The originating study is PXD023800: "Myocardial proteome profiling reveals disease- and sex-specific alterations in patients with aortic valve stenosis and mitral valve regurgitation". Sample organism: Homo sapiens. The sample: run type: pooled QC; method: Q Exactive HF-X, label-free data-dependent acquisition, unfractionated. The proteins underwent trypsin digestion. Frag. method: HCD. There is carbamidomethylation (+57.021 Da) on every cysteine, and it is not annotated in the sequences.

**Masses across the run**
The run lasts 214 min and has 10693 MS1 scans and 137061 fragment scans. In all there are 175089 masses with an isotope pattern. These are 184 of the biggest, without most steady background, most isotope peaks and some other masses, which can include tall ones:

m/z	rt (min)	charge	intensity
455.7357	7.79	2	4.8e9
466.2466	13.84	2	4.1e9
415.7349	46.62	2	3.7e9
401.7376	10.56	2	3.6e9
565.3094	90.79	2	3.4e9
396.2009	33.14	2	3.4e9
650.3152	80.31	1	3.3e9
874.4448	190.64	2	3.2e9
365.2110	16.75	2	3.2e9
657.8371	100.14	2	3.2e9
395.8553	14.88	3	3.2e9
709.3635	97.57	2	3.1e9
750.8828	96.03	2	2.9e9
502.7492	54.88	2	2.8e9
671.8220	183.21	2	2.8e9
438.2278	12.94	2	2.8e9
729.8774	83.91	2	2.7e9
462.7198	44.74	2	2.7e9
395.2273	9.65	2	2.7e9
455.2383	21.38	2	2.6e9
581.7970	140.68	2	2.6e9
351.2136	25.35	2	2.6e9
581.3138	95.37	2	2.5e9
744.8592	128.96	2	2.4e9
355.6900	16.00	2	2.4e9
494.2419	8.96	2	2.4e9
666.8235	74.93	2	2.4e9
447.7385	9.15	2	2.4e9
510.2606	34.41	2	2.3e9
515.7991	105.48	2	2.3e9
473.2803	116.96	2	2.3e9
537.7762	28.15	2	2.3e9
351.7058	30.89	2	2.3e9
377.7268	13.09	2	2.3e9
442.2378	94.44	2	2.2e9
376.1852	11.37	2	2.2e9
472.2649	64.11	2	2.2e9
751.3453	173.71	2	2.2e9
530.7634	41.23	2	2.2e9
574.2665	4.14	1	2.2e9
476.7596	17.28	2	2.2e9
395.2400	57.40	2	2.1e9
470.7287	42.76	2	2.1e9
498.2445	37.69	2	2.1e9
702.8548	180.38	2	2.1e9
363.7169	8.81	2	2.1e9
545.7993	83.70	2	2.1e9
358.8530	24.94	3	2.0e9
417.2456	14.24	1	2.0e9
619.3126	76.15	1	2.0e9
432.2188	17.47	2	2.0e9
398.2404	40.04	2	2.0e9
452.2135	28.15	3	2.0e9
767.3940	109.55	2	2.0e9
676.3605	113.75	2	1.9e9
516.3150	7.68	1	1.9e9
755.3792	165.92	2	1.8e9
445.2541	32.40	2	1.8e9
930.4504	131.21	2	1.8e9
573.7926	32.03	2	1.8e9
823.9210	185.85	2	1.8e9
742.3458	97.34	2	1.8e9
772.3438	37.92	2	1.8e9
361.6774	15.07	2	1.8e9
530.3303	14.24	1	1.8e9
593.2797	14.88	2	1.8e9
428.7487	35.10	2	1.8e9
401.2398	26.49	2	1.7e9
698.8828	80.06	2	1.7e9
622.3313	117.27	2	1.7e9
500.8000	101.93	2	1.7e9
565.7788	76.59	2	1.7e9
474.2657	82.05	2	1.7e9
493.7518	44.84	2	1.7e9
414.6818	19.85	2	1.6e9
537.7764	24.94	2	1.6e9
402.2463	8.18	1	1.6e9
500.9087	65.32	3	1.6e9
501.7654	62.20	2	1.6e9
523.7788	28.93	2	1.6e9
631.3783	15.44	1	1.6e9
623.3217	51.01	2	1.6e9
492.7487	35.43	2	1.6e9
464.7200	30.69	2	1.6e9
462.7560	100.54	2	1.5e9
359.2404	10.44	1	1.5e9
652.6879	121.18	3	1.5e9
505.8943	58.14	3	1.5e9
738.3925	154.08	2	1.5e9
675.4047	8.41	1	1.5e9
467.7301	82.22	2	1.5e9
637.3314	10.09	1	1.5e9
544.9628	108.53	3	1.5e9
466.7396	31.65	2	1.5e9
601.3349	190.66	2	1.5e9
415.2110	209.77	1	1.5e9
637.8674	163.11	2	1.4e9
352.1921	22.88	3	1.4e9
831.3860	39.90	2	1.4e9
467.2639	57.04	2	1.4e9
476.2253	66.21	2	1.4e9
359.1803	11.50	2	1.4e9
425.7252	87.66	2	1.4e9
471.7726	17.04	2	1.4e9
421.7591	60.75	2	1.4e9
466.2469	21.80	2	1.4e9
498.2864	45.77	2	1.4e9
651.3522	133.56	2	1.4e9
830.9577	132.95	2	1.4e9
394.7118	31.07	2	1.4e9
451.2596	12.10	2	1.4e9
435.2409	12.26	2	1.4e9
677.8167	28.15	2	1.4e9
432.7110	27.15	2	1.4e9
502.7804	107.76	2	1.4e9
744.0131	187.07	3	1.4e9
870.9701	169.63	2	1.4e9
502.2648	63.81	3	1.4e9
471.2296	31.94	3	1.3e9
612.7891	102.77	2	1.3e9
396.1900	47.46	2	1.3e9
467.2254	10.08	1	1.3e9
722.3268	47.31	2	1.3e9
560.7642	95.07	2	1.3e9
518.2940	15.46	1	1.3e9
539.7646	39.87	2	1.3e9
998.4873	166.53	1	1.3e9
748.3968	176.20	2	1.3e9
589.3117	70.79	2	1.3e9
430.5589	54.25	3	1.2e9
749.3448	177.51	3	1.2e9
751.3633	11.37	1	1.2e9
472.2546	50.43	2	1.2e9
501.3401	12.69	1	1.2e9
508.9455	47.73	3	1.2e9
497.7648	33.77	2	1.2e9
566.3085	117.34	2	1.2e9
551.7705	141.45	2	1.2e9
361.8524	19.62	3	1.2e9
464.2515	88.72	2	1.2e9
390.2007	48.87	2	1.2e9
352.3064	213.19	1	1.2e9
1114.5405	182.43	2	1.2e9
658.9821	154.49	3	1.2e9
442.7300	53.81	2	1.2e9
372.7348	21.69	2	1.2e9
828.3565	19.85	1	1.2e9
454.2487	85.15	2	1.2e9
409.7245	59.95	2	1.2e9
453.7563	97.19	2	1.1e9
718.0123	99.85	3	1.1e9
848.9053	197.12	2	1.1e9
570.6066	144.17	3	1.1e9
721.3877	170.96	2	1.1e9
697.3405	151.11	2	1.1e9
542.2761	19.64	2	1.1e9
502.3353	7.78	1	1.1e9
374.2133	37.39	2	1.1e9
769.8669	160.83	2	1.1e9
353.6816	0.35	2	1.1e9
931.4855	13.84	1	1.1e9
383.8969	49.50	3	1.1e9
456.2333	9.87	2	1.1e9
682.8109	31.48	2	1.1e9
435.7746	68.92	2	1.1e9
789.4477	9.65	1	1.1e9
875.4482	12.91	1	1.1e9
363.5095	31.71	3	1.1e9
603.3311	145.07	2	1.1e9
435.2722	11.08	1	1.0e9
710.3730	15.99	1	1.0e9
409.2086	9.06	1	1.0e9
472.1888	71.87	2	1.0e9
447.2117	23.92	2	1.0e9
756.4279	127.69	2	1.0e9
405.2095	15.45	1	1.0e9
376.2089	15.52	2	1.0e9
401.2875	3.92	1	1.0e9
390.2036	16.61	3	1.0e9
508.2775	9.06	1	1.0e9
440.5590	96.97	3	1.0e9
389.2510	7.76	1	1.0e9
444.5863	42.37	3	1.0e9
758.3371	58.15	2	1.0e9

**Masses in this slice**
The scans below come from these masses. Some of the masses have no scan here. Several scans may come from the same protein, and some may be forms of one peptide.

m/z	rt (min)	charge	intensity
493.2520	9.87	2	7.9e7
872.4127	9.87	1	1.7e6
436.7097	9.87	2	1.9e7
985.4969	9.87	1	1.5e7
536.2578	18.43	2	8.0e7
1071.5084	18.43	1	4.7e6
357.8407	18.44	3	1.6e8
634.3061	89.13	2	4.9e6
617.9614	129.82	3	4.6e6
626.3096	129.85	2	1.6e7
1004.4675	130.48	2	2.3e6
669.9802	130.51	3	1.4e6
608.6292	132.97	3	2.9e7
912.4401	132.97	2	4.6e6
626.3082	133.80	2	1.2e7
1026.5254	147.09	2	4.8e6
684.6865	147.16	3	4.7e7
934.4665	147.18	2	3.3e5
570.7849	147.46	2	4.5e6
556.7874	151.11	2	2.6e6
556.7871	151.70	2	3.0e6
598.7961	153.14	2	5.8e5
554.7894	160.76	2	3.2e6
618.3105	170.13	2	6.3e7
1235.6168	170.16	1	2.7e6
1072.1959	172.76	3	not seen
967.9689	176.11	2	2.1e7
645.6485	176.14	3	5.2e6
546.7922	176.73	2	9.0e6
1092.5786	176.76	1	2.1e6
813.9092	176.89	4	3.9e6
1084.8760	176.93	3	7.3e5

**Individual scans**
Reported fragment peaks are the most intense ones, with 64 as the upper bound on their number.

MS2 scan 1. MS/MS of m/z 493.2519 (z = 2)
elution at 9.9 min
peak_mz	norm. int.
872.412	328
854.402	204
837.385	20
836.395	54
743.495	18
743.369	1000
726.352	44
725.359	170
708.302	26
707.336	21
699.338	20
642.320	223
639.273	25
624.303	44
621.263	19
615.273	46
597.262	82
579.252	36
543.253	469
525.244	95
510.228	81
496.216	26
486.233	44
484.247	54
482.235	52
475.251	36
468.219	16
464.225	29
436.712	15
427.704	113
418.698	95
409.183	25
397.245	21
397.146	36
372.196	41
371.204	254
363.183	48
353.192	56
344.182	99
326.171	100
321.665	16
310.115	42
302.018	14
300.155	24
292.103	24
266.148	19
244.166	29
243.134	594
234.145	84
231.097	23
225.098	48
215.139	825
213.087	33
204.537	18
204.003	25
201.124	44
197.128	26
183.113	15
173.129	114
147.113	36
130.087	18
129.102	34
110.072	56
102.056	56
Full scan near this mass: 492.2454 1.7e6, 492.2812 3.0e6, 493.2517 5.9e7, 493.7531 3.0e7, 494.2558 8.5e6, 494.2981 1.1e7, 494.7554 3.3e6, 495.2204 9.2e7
Best hit: IETVGDHSK [near certain, 99%]
Ions assigned: 743.369 y7, 215.139 a2, 243.134 b2, 543.253 y5, 872.412 y8, 371.204 y3, 642.320 y6, 854.402 y8-H2O, 725.359 y7-H2O, 173.129 internal-TV-CO, 427.704 y8-H2O^2, 326.171 b3-H2O, 344.182 b3, 525.244 y5-H2O, 234.145 y2, 110.072 imm H, 102.056 imm E, 353.192 y3-H2O, 484.247 p-H2O^2, 225.098 internal-HS, 363.183 y7-H2O^2, 486.233 y4, 201.124 internal-TV, 310.115 internal-GDH, 147.113 y1, 397.146 internal-GDHS, 129.102 y1-H2O, 213.087 internal-ET-H2O, 409.183 internal-VGDH, 231.097 internal-ET, 130.087 y1-NH3, 321.665 y6^2, 468.219 y4-H2O, 436.712 y8^2, 183.113 internal-TV-H2O

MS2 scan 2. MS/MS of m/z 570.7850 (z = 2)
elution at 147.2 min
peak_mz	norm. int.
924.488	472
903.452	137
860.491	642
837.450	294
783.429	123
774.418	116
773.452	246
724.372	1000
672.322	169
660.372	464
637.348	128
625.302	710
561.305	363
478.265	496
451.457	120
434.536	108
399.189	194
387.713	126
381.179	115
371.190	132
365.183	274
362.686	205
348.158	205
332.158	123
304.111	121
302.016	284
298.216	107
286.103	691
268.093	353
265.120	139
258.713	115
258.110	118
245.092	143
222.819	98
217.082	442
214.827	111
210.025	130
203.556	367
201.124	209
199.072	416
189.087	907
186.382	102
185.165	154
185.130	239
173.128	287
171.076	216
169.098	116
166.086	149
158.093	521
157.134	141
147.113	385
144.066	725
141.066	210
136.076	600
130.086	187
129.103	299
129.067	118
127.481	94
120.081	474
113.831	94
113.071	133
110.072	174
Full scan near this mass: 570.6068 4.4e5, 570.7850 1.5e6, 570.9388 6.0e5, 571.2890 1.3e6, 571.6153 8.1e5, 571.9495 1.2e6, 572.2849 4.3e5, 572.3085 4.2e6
Best hit: DTSLVM(ox)LW(diox)K [very likely, 90%]
Ions assigned: 724.372 y5, 189.087 a2, 625.302 y4, 286.103 b3-H2O, 860.491 y7-CH4SO, 478.265 y3, 924.488 y7, 660.372 y5-CH4SO, 217.082 b2, 199.072 b2-H2O, 147.113 y1, 561.305 y4-CH4SO, 129.103 y1-H2O, 837.450 y6, 173.128 internal-SL-CO, 365.183 y2, 773.452 y6-CH4SO, 201.124 internal-SL, 348.158 y2-NH3, 362.686 y5^2, 399.189 b4-H2O, 130.086 y1-NH3, 332.158 internal-LW(diox), 304.111 b3

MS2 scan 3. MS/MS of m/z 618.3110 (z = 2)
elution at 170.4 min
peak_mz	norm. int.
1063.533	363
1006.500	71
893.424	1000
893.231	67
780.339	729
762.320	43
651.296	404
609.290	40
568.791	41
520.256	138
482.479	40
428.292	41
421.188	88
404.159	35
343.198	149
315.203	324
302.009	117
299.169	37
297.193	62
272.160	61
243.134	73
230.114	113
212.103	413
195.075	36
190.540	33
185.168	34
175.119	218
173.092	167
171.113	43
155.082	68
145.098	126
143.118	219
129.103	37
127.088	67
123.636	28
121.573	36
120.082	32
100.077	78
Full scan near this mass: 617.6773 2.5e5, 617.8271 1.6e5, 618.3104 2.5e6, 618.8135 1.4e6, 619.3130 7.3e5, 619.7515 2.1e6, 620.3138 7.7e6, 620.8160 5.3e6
Best hit: ATGIIEMVMDR [near certain, 99%]
Ions assigned: 893.424 y7, 780.339 y6, 212.103 b3-H2O, 651.296 y5, 1063.533 y9, 315.203 a4, 143.118 internal-GI-CO, 175.119 y1, 173.092 b2, 343.198 b4, 520.256 y4, 145.098 a2, 230.114 b3, 421.188 y3, 243.134 internal-IE, 1006.500 y8, 155.082 b2-H2O, 272.160 internal-TGI, 171.113 internal-GI, 404.159 y3-NH3

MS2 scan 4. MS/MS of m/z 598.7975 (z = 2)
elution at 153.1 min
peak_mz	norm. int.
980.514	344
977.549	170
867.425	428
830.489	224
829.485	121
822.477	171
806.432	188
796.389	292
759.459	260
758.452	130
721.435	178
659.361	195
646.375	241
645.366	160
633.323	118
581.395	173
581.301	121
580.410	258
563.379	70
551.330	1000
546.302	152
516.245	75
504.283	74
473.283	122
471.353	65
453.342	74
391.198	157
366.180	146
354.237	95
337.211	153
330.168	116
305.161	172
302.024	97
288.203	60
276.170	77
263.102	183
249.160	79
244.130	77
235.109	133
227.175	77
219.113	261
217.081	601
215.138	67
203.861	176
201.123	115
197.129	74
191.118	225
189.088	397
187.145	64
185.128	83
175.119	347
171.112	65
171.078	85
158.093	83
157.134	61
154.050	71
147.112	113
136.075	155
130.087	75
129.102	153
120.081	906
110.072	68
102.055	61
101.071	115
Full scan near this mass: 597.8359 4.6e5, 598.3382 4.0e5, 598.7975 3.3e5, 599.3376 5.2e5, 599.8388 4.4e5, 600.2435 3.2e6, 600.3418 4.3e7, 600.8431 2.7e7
Best hit: SELAYEIFD(-h2o)K [very likely, 90%]
Ions assigned: 120.081 imm F, 217.081 b2, 867.425 y7, 189.088 a2, 980.514 y8, 796.389 y6, 391.198 y3, 136.075 imm Y, 129.102 y1-H2O, 633.323 y5, 330.168 b3, 147.112 y1, 244.130 y2, 130.087 y1-NH3, 504.283 y4, 102.055 imm E

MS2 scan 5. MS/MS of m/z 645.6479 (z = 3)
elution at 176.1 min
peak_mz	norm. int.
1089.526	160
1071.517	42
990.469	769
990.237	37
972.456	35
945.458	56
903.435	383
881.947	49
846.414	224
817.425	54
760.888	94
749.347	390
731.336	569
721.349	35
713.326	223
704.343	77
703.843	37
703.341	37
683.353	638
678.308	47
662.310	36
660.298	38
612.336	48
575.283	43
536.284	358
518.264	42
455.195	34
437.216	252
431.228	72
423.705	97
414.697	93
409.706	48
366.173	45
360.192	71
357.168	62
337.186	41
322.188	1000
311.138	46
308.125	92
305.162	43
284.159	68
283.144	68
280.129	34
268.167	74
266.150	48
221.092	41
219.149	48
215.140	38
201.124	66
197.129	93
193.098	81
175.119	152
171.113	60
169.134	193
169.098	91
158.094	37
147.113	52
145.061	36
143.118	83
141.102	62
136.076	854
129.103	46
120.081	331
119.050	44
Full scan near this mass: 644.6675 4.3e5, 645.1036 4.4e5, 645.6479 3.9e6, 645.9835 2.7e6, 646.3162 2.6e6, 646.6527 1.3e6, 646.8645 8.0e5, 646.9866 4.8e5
Best hit: APVYSGSSPVSGYFVDFR [near certain, 99%]
Ions assigned: 322.188 y2, 136.076 imm Y, 990.469 y8, 683.353 y5, 731.336 b8-H2O, 749.347 b8, 903.435 y7, 536.284 y4, 120.081 imm F, 437.216 y3, 169.134 internal-PV-CO, 1089.526 b12, 175.119 y1, 197.129 internal-PV, 308.125 internal-YSG, 169.098 b2, 193.098 internal-GY-CO, 268.167 b3, 431.228 b4, 360.192 internal-PVY, 283.144 internal-YF-CO, 284.159 internal-SPV, 141.102 a2, 945.458 b10, 266.150 internal-SPV-H2O, 311.138 internal-YF, 575.283 b6, 305.162 y2-NH3, 518.264 b5, 1071.517 b12-H2O, 221.092 internal-GY, 158.094 y1-NH3, 662.310 b7, 145.061 internal-SG, 721.349 a8, 972.456 y8-H2O, 455.195 internal-SGYF

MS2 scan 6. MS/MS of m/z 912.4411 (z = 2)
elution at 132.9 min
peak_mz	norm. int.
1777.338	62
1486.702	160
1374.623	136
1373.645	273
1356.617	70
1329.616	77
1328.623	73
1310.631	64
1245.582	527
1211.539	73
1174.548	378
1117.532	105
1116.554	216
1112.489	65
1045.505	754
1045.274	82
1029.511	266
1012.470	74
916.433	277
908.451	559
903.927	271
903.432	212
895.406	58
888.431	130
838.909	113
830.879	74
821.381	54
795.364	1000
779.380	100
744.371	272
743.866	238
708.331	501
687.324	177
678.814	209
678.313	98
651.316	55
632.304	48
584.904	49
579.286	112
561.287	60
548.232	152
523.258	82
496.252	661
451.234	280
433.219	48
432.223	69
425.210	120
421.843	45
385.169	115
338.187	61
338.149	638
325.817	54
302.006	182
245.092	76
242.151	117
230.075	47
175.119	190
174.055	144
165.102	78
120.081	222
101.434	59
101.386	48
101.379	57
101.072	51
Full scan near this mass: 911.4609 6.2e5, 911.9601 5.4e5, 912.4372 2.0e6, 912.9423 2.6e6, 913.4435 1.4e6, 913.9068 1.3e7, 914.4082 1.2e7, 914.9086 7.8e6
Best hit: FW(kyn)LQAEHLSPDASYR [very likely, 90%]
Ions assigned: 795.364 y7, 1045.505 y9, 496.252 y4, 338.149 b2, 908.451 y8, 1245.582 y11, 708.331 y6, 1174.548 y10, 451.234 b3, 916.433 b7, 1373.645 y12, 903.927 p-NH3^2, 1029.511 b8, 120.081 imm F, 1116.554 b9, 903.432 p-H2O^2, 678.814 y12-NH3^2, 175.119 y1, 687.324 y12^2, 1486.702 b13, 888.431 a7, 425.210 y3, 242.151 internal-LQ, 838.909 y14^2, 579.286 b4, 779.380 b6, 678.313 y12-H2O^2, 523.258 y9^2, 1329.616 b11+i, 1012.470 b8-NH3, 1328.623 b11, 1356.617 y12-NH3, 432.223 internal-W(kyn)LQ, 1310.631 b11-H2O, 338.187 y2, 561.287 b4-H2O, 101.072 imm Q, 433.219 b3-H2O

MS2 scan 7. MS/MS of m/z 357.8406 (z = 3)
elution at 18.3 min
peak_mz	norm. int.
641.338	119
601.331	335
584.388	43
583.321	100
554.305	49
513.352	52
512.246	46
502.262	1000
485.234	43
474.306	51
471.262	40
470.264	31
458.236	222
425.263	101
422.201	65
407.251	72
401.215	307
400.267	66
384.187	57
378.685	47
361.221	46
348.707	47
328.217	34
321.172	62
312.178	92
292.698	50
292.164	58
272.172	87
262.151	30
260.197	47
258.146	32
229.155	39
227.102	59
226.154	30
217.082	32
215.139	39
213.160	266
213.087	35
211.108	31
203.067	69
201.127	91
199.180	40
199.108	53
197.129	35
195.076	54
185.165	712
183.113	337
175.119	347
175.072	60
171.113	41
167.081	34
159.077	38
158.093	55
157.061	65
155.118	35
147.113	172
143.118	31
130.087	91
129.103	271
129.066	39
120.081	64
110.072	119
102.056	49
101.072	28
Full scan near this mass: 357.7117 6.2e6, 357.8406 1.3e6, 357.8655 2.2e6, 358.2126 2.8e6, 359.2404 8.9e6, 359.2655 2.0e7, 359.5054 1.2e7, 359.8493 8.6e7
Best hit: EVSDSEIHR [near certain, 99%]
Ions assigned: 175.119 y1, 110.072 imm H, 641.338 y5, 425.263 y3, 312.178 y2, 407.251 y3-H2O, 422.201 y7^2, 321.172 y5^2, 158.093 y1-NH3, 554.305 y4, 102.056 a1, 378.685 y6^2, 211.108 b2-H2O

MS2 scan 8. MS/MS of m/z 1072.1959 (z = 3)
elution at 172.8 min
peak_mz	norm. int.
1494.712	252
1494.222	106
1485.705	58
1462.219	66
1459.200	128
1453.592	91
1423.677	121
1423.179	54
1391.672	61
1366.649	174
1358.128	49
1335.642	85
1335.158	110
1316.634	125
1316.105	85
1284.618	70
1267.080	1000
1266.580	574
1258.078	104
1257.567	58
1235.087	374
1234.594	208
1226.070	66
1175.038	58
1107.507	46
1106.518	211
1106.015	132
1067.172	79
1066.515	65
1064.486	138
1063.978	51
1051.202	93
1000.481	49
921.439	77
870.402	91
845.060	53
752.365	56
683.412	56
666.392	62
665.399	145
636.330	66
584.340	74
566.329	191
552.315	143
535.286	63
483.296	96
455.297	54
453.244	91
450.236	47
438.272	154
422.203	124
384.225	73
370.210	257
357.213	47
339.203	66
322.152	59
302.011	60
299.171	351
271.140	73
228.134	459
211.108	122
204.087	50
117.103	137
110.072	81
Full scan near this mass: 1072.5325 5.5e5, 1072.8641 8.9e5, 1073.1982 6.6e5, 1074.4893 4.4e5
Best hit: VQAALTVPSHPYGITLLNCDGHSM(ox)TLGW(diox)K [toss-up, 40%]
Ions assigned: 1267.080 y22^2+i, 1266.580 y22^2, 228.134 b2, 1235.087 y22-CH4SO^2+i, 299.171 b3, 370.210 b4, 1494.712 y27^2+i, 1106.518 y19^2+i, 1234.594 y22-CH4SO^2, 566.329 b6-H2O, 1366.649 y24^2, 665.399 b7-H2O, 1064.486 y9, 1106.015 y19^2, 422.203 y3, 211.108 b2-NH3, 1423.677 y25^2+i, 1494.222 y27^2, 1258.078 y22-NH3^2, 483.296 b5, 870.402 y7, 1453.592 y12, 1316.105 y23^2, 110.072 imm H, 584.340 b6, 384.225 internal-QAAL, 271.140 internal-QAA, 1462.219 y27-CH4SO^2, 636.330 y5, 1066.515 p-NH3^3, 535.286 y4, 666.392 b7-NH3, 322.152 internal-PSH, 1257.567 y22-H2O^2, 1485.705 y27-NH3^2, 683.412 b7, 455.297 a5, 1423.179 y25^2, 1000.481 y9-CH4SO, 1358.128 y24-NH3^2, 357.213 internal-AALT

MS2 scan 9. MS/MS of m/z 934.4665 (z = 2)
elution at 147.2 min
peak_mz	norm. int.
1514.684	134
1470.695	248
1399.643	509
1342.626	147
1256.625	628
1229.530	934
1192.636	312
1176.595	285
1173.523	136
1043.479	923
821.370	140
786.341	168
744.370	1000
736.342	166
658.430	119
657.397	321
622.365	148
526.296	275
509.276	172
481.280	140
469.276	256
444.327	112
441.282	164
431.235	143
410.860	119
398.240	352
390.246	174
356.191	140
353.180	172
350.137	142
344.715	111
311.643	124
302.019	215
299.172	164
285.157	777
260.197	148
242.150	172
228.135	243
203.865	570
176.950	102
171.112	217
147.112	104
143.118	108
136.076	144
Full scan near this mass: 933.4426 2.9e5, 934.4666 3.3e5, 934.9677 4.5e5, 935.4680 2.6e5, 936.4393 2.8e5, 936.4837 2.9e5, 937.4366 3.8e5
Best hit: AVNLAGIGEPSDPSEHFK [near certain, 99%]
Ions assigned: 744.370 y6, 1229.530 y11, 1043.479 y9, 285.157 b3, 1399.643 y13, 398.240 b4, 526.296 b6, 469.276 b5, 1470.695 y14, 228.135 internal-NL, 171.112 b2, 242.150 internal-LAG, 509.276 b6-NH3, 299.172 internal-NLA, 441.282 a5, 622.365 b7-NH3, 1342.626 y12, 431.235 y3, 356.191 internal-NLAG, 143.118 a2, 147.112 y1

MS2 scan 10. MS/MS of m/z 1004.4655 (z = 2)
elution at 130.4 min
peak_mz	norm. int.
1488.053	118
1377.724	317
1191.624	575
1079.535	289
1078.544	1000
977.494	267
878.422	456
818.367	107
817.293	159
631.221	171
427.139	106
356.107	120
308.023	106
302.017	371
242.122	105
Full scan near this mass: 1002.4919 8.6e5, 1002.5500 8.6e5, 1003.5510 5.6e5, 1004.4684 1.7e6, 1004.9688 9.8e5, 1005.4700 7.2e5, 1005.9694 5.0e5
Best hit: EEDAGEWITVNQTTTASR [very likely, 90%]
Ions assigned: 1078.544 y10, 1191.624 y11, 878.422 y8, 1377.724 y12, 977.494 y9, 631.221 b6, 817.293 b7, 356.107 b3-H2O, 427.139 b4-H2O

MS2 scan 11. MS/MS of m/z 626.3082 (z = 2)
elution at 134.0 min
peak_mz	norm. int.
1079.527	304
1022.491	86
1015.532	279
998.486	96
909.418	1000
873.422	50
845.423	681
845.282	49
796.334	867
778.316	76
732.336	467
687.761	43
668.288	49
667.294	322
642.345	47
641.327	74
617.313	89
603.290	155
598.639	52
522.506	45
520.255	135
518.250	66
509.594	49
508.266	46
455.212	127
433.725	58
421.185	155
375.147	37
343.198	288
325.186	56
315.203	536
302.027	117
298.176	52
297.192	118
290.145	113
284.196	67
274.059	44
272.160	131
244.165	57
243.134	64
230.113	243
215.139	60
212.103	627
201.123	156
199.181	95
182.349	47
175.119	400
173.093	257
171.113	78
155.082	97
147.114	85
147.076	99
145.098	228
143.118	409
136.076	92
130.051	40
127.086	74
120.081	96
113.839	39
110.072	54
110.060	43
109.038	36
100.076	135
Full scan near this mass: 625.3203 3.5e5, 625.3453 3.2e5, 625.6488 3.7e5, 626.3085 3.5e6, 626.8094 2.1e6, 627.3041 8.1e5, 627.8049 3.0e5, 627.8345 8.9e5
Compared with scan 3, this peptide measures about 15.99 Da heavier. Recurring here: scan 3's b2, b3, b4, y1, y3 and y4. Moved by the same mass: that scan's y5 to 667.294, y6 to 796.334, y7 to 909.418, y8 to 1022.491, y9 to 1079.527.
Best hit: ATGIIEM(ox)VMDR [near certain, 99%]
Ions assigned: 909.418 y7, 796.334 y6, 845.423 y7-CH4SO, 212.103 b3-H2O, 315.203 a4, 732.336 y6-CH4SO, 143.118 internal-GI-CO, 175.119 y1, 667.294 y5, 1079.527 y9, 343.198 b4, 1015.532 y9-CH4SO, 173.093 b2, 230.113 b3, 145.098 a2, 421.185 y3, 603.290 y5-CH4SO, 520.255 y4, 272.160 internal-TGI, 455.212 y7^2, 290.145 y2, 155.082 b2-H2O, 1022.491 y8, 171.113 internal-GI, 778.316 y6-H2O, 284.196 internal-GII, 243.134 internal-IE, 215.139 internal-IE-CO, 325.186 b4-H2O

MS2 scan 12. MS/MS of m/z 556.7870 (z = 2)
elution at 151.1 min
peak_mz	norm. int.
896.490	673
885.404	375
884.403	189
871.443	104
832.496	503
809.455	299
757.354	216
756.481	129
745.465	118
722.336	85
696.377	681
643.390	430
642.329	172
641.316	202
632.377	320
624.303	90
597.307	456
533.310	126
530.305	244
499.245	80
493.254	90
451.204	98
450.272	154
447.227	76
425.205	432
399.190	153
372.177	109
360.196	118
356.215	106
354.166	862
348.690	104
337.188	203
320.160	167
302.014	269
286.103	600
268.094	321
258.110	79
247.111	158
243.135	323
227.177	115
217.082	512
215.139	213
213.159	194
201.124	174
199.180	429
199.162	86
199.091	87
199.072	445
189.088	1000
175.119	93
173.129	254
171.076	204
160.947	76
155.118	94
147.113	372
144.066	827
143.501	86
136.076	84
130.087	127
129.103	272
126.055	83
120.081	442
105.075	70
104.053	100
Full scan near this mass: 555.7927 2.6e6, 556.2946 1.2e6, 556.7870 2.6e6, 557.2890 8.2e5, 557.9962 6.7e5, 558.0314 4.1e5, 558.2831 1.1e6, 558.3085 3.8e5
Against scan 2, the neutral mass is about 28.00 Da lighter. The peaks in common include that scan's b2 and y1. Moved by the same mass, divided by the ion's charge: that scan's y2 to 337.188, y3 to 450.272, y4 to 597.307, y5 to 696.377, y5^2 to 348.690.
Best hit: DTSLVM(ox)LW(kyn)K [very likely, 90%]
Ions assigned: 189.088 a2, 696.377 y5, 896.490 y7, 286.103 b3-H2O, 217.082 b2, 832.496 y7-CH4SO, 597.307 y4, 199.072 b2-H2O, 147.113 y1, 632.377 y5-CH4SO, 809.455 y6, 129.103 y1-H2O, 337.188 y2, 320.160 y2-NH3, 450.272 y3, 399.190 b4-H2O, 130.087 y1-NH3, 533.310 y4-CH4SO, 360.196 internal-LVM(ox), 745.465 y6-CH4SO, 348.690 y5^2, 104.053 imm M, 451.204 internal-M(ox)LW(kyn), 447.227 internal-SLVM(ox)

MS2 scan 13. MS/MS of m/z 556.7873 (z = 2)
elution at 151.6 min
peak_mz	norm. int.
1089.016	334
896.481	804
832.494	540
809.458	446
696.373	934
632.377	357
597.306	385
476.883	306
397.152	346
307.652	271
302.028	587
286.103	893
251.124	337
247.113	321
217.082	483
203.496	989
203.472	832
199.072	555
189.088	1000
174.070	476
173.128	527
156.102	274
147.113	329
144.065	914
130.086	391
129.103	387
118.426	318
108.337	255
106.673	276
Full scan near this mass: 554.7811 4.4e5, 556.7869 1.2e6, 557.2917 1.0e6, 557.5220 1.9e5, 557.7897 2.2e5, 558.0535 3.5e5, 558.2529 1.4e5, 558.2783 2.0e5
The same precursor as scan 12. The peaks in common include that scan's b2, y1, y4, y5, y6 and y7.
Best hit: DTSLVM(ox)LW(kyn)K [very likely, 90%]
Ions assigned: 189.088 a2, 696.373 y5, 286.103 b3-H2O, 896.481 y7, 199.072 b2-H2O, 832.494 y7-CH4SO, 217.082 b2, 809.458 y6, 130.086 y1-NH3, 129.103 y1-H2O, 597.306 y4, 632.377 y5-CH4SO, 147.113 y1, 247.113 internal-VM(ox)

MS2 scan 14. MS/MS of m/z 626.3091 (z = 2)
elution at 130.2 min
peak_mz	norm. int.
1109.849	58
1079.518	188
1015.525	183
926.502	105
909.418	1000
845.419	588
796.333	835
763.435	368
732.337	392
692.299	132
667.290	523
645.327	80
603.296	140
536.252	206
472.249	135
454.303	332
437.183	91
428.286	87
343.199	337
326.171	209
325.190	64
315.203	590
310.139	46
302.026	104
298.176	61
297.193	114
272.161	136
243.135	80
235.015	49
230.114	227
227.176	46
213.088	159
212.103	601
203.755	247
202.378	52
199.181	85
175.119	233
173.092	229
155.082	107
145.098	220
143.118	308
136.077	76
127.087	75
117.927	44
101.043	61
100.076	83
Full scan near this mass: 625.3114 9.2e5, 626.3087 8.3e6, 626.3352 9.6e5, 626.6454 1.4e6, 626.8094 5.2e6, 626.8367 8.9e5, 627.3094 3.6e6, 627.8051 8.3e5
The same precursor as scan 11, but 4 min earlier. A modification may sit on another residue here, which would move the fragments between the two sites. The peaks in common include scan 11's b2, b3, b4, y1, y5, y6, y7 and y9.
Best hit: ATGIIEMVM(ox)DR [near certain, 99%]
Ions assigned: 909.418 y7, 796.333 y6, 212.103 b3-H2O, 315.203 a4, 845.419 y7-CH4SO, 667.290 y5, 732.337 y6-CH4SO, 343.199 b4, 175.119 y1, 173.092 b2, 230.114 b3, 145.098 a2, 536.252 y4, 1079.518 y9, 1015.525 y9-CH4SO, 603.296 y5-CH4SO, 272.161 internal-TGI, 472.249 y4-CH4SO, 155.082 b2-H2O, 437.183 y3, 199.181 internal-II-CO, 243.135 internal-IE, 325.190 b4-H2O, 227.176 internal-II
Probably mixed in: DPIYPPDPPIK/2 at m/z 626.34, with 213.088 b2, 326.171 b3, 454.303 y4, 763.435 y7, 926.502 y8

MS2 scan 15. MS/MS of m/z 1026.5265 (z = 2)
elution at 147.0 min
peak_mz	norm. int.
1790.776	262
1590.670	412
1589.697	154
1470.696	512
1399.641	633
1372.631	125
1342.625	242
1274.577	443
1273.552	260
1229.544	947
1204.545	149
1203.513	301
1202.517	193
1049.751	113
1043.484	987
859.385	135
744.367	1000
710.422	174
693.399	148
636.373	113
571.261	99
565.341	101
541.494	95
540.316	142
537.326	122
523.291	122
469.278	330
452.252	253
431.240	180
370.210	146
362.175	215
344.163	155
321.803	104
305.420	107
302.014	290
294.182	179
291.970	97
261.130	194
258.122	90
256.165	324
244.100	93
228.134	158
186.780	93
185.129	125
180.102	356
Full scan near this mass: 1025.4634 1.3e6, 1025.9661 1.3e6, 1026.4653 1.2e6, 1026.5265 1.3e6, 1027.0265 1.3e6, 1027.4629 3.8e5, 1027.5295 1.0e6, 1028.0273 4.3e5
Against scan 9, the neutral mass is about 184.12 Da heavier. The peaks in common include scan 9's y3, y6, y9, y11, y12, y13 and y14. Moved by the same mass: that scan's b3 to 469.278 (b5 here), b6 to 710.422 (b8 here).
Best hit: IAAVNLAGIGEPSDPSEHFK [near certain, 99%]
Ions assigned: 744.367 y6, 1043.484 y9, 1229.544 y11, 1399.641 y13, 1470.696 y14, 469.278 b5, 256.165 b3, 452.252 b5-NH3, 1342.625 y12, 431.240 y3, 294.182 y2, 710.422 b8, 228.134 internal-NL, 693.399 b8-NH3, 859.385 y7, 185.129 b2, 636.373 b7-NH3, 565.341 b6-NH3

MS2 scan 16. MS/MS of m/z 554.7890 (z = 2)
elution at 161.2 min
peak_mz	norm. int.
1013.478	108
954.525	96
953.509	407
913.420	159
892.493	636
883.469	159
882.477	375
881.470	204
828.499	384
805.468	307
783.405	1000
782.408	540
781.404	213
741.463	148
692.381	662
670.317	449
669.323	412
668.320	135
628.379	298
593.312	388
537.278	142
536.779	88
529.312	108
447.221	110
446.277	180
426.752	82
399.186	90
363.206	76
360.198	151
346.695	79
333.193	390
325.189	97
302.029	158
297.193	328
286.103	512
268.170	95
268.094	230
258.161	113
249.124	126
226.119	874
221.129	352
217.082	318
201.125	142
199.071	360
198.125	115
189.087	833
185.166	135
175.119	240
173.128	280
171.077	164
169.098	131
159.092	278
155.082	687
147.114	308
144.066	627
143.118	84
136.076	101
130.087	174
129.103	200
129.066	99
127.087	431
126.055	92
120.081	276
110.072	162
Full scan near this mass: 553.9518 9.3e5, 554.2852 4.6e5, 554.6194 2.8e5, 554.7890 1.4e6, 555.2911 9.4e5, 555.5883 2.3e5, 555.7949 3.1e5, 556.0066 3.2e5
Compared with scan 12, this peptide measures about 4.00 Da lighter. The peaks in common include scan 12's b2 and y1. Shifted by that mass, divided by the ion's charge: scan 12's y2 to 333.193, y3 to 446.277, y4 to 593.312, y5 to 692.381, y5^2 to 346.695.
Best hit: DTSLVM(ox)LWK [near certain, 99%]
Ions assigned: 189.087 a2, 692.381 y5, 892.493 y7, 286.103 b3-H2O, 333.193 y2, 593.312 y4, 828.499 y7-CH4SO, 199.071 b2-H2O, 217.082 b2, 147.114 y1, 805.468 y6, 628.379 y5-CH4SO, 159.092 imm W, 129.103 y1-H2O, 446.277 y3, 130.087 y1-NH3, 360.198 internal-LVM(ox), 741.463 y6-CH4SO, 529.312 y4-CH4SO, 399.186 b4-H2O, 346.695 y5^2

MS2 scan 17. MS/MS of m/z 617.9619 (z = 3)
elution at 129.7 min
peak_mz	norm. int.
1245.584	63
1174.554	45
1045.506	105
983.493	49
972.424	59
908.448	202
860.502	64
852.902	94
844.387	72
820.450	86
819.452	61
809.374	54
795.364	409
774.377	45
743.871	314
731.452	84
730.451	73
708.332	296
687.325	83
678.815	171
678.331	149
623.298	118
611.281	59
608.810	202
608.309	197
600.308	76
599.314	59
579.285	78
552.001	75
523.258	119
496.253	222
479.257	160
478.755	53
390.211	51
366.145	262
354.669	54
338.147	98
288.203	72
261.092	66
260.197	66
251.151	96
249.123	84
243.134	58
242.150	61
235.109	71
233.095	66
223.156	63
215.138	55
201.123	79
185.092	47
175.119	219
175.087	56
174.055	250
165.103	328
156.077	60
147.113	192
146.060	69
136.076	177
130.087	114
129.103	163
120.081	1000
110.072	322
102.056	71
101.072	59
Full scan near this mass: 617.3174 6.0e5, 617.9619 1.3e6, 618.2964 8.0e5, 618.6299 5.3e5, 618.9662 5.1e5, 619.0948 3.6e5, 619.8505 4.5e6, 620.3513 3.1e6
Against scan 6, the neutral mass is about 28.00 Da heavier. The peaks in common include that scan's y6, y7, y8, y9, y9^2, y10, y11 and y12^2. Moved by the same mass, divided by the ion's charge: scan 6's b2 to 366.145, y14^2 to 852.902.
Best hit: FW(diox)LQAEHLSPDASYR [very likely, 90%]
Ions assigned: 120.081 imm F, 795.364 y7, 110.072 imm H, 743.871 y13^2, 708.332 y6, 366.145 b2, 496.253 y4, 175.119 y1, 908.448 y8, 136.076 imm Y, 678.815 b11^2, 678.331 b5, 523.258 y9^2, 623.298 y11^2, 1045.506 y9, 338.147 a2, 251.151 internal-HL, 852.902 y14^2, 687.325 y12^2, 201.123 internal-LS, 844.387 y14-NH3^2, 102.056 imm E, 1245.584 y11, 223.156 internal-HL-CO, 242.150 internal-LQ, 101.072 imm Q, 611.281 y5, 354.669 y6^2, 185.092 internal-SP, 1174.554 y10

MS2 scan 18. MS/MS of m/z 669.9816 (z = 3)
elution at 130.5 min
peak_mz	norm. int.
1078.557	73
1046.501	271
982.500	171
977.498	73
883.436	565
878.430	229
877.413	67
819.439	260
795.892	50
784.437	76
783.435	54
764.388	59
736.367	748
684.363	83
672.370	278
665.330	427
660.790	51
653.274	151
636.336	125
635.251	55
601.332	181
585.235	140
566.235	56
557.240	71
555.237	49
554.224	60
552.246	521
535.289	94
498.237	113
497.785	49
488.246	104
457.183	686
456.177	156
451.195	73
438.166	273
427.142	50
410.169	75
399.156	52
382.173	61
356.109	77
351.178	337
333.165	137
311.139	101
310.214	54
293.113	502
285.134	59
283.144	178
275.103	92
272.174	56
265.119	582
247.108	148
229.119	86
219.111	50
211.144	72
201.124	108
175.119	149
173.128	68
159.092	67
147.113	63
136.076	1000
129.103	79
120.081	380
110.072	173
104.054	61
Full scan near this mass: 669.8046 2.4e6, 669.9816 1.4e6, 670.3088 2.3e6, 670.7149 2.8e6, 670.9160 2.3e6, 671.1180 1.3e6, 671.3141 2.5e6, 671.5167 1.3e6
Same neutral mass as scan 10, at another charge and at about the same time. Recurring here: scan 10's y8, y9 and y10.
Best hit: EEDAGEWITVNQTTTASR [very likely, 90%]
Ions assigned: 878.430 y8, 175.119 y1, 636.336 y6, 535.289 y5, 356.109 b3-H2O, 1078.557 y10, 977.498 y9, 159.092 imm W, 764.388 y7, 427.142 b4-H2O
Probably mixed in: EYYFAITM(ox)ER/2 at m/z 669.80, with 293.113 b2, 451.195 y3, 456.177 b3, 552.246 y4, 665.330 y5, 736.367 y6, 883.436 y7, 1046.501 y8

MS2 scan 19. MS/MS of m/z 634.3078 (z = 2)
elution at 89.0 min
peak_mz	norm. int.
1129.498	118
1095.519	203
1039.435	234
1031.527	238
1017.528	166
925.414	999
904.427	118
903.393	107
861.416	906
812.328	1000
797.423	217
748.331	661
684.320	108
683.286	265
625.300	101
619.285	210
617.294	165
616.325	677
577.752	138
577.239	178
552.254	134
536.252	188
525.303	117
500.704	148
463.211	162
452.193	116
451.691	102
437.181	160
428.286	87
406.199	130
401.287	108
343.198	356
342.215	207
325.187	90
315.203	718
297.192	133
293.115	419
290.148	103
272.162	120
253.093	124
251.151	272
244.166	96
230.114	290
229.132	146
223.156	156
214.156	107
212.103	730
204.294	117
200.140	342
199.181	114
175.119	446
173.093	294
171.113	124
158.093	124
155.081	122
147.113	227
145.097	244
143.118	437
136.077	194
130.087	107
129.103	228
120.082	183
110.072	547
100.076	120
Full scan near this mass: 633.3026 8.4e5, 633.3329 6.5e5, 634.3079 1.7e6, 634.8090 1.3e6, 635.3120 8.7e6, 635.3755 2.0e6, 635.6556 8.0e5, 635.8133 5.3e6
Against scan 14, this peptide measures about 16.00 Da heavier. Recurring here: that scan's b2, b3, b4, y1, y3 and y4. Shifted by that mass: scan 14's y5 to 683.286, y6 to 812.328, y7 to 925.414, y9 to 1095.519.
Best hit: ATGIIEM(ox)VM(ox)DR [near certain, 99%]
Ions assigned: 812.328 y6, 925.414 y7, 861.416 y7-CH4SO, 212.103 b3-H2O, 315.203 a4, 748.331 y6-CH4SO, 175.119 y1, 343.198 b4, 173.093 b2, 230.114 b3, 683.286 y5, 145.097 a2, 1031.527 y9-CH4SO, 619.285 y5-CH4SO, 1095.519 y9, 536.252 y4, 463.211 y7^2, 437.181 y3, 158.093 y1-NH3, 155.081 b2-H2O, 272.162 internal-TGI, 290.148 y2, 625.300 p-H2O^2, 325.187 b4-H2O

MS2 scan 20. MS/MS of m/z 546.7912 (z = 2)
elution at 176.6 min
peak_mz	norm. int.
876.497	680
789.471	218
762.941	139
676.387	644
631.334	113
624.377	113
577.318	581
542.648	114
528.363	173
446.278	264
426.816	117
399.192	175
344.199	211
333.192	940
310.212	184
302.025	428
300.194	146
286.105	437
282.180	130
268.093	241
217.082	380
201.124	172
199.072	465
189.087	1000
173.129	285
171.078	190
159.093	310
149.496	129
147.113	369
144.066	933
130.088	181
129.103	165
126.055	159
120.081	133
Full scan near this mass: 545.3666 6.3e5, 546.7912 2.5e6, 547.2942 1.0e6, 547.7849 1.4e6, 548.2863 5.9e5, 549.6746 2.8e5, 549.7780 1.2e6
Relative to scan 16, the neutral mass is about 16.00 Da lighter. Shared peaks include that scan's b2, y1, y2 and y3. Moved by the same mass: that scan's y4 to 577.318, y5 to 676.387, y6 to 789.471, y7 to 876.497.
Best hit: DTSLVMLWK [near certain, 99%]
Ions assigned: 189.087 a2, 333.192 y2, 876.497 y7, 676.387 y5, 577.318 y4, 199.072 b2-H2O, 286.105 b3-H2O, 217.082 b2, 147.113 y1, 159.093 imm W, 173.129 internal-SL-CO, 446.278 y3, 789.471 y6, 344.199 internal-LVM, 130.088 y1-NH3, 399.192 b4-H2O, 201.124 internal-SL, 129.103 y1-H2O, 300.194 internal-SLV, 282.180 internal-SLV-H2O

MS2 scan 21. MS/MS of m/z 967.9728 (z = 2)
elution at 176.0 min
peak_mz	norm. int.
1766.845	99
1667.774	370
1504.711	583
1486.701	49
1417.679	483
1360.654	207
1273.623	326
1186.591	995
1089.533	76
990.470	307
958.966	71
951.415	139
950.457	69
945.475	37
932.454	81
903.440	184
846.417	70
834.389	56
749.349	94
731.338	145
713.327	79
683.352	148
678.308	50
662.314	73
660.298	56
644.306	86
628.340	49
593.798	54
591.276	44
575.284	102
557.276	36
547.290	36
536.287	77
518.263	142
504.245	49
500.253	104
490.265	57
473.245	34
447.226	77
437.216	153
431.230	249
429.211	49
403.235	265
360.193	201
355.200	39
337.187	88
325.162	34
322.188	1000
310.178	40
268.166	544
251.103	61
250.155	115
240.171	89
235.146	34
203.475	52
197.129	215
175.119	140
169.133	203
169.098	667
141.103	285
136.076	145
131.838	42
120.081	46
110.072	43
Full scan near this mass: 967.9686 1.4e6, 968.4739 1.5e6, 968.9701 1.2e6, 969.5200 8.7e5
Same neutral mass as scan 5, in a different charge state and at about the same time. The peaks in common include that scan's b12, y1, y2, y3, y4, y5, y7 and y8.
Best hit: APVYSGSSPVSGYFVDFR [near certain, 99%]
Ions assigned: 322.188 y2, 1186.591 y10, 169.098 b2, 1504.711 y14, 268.166 b3, 1417.679 y13, 1667.774 y15, 1273.623 y11, 990.470 y8, 141.103 a2, 403.235 a4, 431.230 b4, 197.129 internal-PV, 1360.654 y12, 169.133 internal-PV-CO, 360.193 internal-PVY, 903.440 y7, 437.216 y3, 683.352 y5, 731.338 b8-H2O, 136.076 imm Y, 518.263 b5, 175.119 y1, 250.155 b3-H2O, 500.253 b5-H2O, 575.284 b6, 1766.845 y16, 749.349 b8, 240.171 a3, 644.306 b7-H2O, 932.454 y17^2, 447.226 internal-PVYS, 536.287 y4, 1089.533 b12, 662.314 b7, 958.966 p-H2O^2, 846.417 y6, 251.103 internal-YS, 490.265 a5, 834.389 y15^2, 593.798 y10^2, 1486.701 y14-H2O, 504.245 internal-PVYSG, 120.081 imm F, 591.276 internal-PVYSGS, 945.475 b10, 557.276 b6-H2O, 547.290 a6

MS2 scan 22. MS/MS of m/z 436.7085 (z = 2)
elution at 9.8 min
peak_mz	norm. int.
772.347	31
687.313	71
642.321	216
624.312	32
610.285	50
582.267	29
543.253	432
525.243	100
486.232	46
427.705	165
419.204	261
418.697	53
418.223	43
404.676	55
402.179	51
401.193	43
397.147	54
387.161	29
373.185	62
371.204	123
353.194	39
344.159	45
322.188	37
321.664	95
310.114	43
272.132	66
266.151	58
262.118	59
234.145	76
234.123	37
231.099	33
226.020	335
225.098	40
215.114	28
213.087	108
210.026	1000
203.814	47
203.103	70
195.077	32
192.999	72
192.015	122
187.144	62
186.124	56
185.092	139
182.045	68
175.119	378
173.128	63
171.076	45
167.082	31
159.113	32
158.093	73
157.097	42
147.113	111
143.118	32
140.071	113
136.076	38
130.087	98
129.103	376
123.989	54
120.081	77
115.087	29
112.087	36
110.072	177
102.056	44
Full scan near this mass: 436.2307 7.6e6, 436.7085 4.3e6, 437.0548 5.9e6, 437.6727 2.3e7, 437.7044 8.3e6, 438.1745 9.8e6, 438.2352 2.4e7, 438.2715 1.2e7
Against scan 1, this peptide measures about 113.09 Da lighter. The two peak together, so the shorter may have broken off the longer in the ion source. Shared peaks include scan 1's y1, y2, y3, y4, y5, y6 and y6^2. Moved by the same mass: scan 1's b3 to 231.099 (b2 here).
Best hit: ETVGDHSK [near certain, 99%]
Ions assigned: 543.253 y5, 129.103 y1-H2O, 642.321 y6, 110.072 imm H, 427.705 p-H2O^2, 371.204 y3, 147.113 y1, 213.087 b2-H2O, 525.243 y5-H2O, 130.087 y1-NH3, 321.664 y6^2, 234.145 y2, 203.103 a2, 272.132 y5^2, 397.147 internal-GDHS, 486.232 y4, 102.056 a1, 310.114 internal-GDH, 353.194 y3-H2O, 231.099 b2, 624.312 y6-H2O

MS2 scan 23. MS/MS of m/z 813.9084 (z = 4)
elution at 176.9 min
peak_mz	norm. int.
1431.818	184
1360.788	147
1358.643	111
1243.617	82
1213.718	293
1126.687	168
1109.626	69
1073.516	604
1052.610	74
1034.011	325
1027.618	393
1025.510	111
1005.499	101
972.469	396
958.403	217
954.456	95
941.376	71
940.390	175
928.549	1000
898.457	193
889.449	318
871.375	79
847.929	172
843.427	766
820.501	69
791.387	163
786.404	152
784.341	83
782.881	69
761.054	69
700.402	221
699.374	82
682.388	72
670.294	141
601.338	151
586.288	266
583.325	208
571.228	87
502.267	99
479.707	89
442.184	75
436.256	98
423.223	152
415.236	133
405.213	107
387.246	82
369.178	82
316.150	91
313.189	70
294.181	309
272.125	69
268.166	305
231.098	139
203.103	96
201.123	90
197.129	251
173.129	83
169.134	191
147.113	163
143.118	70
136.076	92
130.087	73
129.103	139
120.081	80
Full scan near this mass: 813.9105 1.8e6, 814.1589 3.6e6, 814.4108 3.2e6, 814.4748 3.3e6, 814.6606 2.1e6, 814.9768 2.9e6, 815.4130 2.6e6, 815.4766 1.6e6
Best hit: NW(kyn)HEVNSSPSKPTILTVDGLTEGSLYEFK [very likely, 85%]
Ions assigned: 843.427 y7, 1073.516 y9, 972.469 y8, 1034.011 b19^2, 889.449 b16-H2O^2, 294.181 y2, 586.288 y4, 958.403 b8, 898.457 b16^2, 940.390 b8-H2O, 847.929 b15^2, 147.113 y1, 791.387 b14^2, 423.223 y3, 786.404 y6, 670.294 b5, 129.103 y1-H2O, 231.098 internal-TE, 1358.643 y12, 405.213 y3-H2O, 1005.499 b18^2, 203.103 internal-TE-CO, 954.456 y8-H2O, 136.076 imm Y, 316.150 internal-TVD, 201.123 internal-TV, 479.707 b8^2, 571.228 b4, 173.129 internal-TV-CO, 784.341 b6, 699.374 y5, 1243.617 y11, 120.081 imm F, 871.375 b7, 442.184 b3, 130.087 y1-NH3, 941.376 b8-NH3, 313.189 internal-PSK, 272.125 internal-SSP, 761.054 b21^3, 782.881 b14-NH3^2

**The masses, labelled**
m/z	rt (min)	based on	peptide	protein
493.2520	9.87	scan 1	IETVGDHSK	MYOM2
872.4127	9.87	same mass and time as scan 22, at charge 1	ETVGDHSK	MYOM2
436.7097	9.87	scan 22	ETVGDHSK	MYOM2
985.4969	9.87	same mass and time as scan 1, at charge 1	IETVGDHSK	MYOM2
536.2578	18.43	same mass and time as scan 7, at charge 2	EVSDSEIHR	MYOM2
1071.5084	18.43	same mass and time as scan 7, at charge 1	EVSDSEIHR	MYOM2
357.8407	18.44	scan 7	EVSDSEIHR	MYOM2
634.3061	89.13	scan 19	ATGIIEM(ox)VM(ox)DR	MYOM2
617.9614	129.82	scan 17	FW(diox)LQAEHLSPDASYR	MYOM2
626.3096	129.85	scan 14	ATGIIEMVM(ox)DR	MYOM2
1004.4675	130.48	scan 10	EEDAGEWITVNQTTTASR	MYOM2
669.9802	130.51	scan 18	EEDAGEWITVNQTTTASR	MYOM2
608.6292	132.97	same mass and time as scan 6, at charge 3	FW(kyn)LQAEHLSPDASYR	MYOM2
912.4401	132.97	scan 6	FW(kyn)LQAEHLSPDASYR	MYOM2
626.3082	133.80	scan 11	ATGIIEM(ox)VMDR	MYOM2
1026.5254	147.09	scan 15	IAAVNLAGIGEPSDPSEHFK	MYOM2
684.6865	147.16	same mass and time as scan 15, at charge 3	IAAVNLAGIGEPSDPSEHFK	MYOM2
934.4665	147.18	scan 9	AVNLAGIGEPSDPSEHFK	MYOM2
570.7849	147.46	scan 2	DTSLVM(ox)LW(diox)K	MYOM2
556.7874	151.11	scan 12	DTSLVM(ox)LW(kyn)K	MYOM2
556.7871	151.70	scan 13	DTSLVM(ox)LW(kyn)K	MYOM2
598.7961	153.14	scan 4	SELAYEIFD(-h2o)K	MYOM2
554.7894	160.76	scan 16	DTSLVM(ox)LWK	MYOM2
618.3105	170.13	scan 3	ATGIIEMVMDR	MYOM2
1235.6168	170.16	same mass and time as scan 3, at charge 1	ATGIIEMVMDR	MYOM2
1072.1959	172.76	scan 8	VQAALTVPSHPYGITLLNCDGHSM(ox)TLGW(diox)K (only a guess)	MYOM2, if the peptide is right
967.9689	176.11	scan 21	APVYSGSSPVSGYFVDFR	MYOM2
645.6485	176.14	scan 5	APVYSGSSPVSGYFVDFR	MYOM2
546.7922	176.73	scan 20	DTSLVMLWK	MYOM2
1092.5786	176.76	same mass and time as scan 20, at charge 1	DTSLVMLWK	MYOM2
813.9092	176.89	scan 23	NW(kyn)HEVNSSPSKPTILTVDGLTEGSLYEFK	MYOM2
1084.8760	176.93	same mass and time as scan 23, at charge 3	NW(kyn)HEVNSSPSKPTILTVDGLTEGSLYEFK	MYOM2

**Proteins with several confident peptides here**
- Scans 1, 2, 3, 4, 5, 6, 7, 9, 10, 11, 12, 13, 14, 15, 16, 17, 18, 19, 20, 21, 22 and 23: 12 peptides of Myomesin-2 (MYOM2, P54296). These scans cover residues 756-804, 826-870, 958-966, 1020-1029, 1034-1048, 1055-1063 and 1069-1079 of its 1465 residues. Scan 8 may belong here too.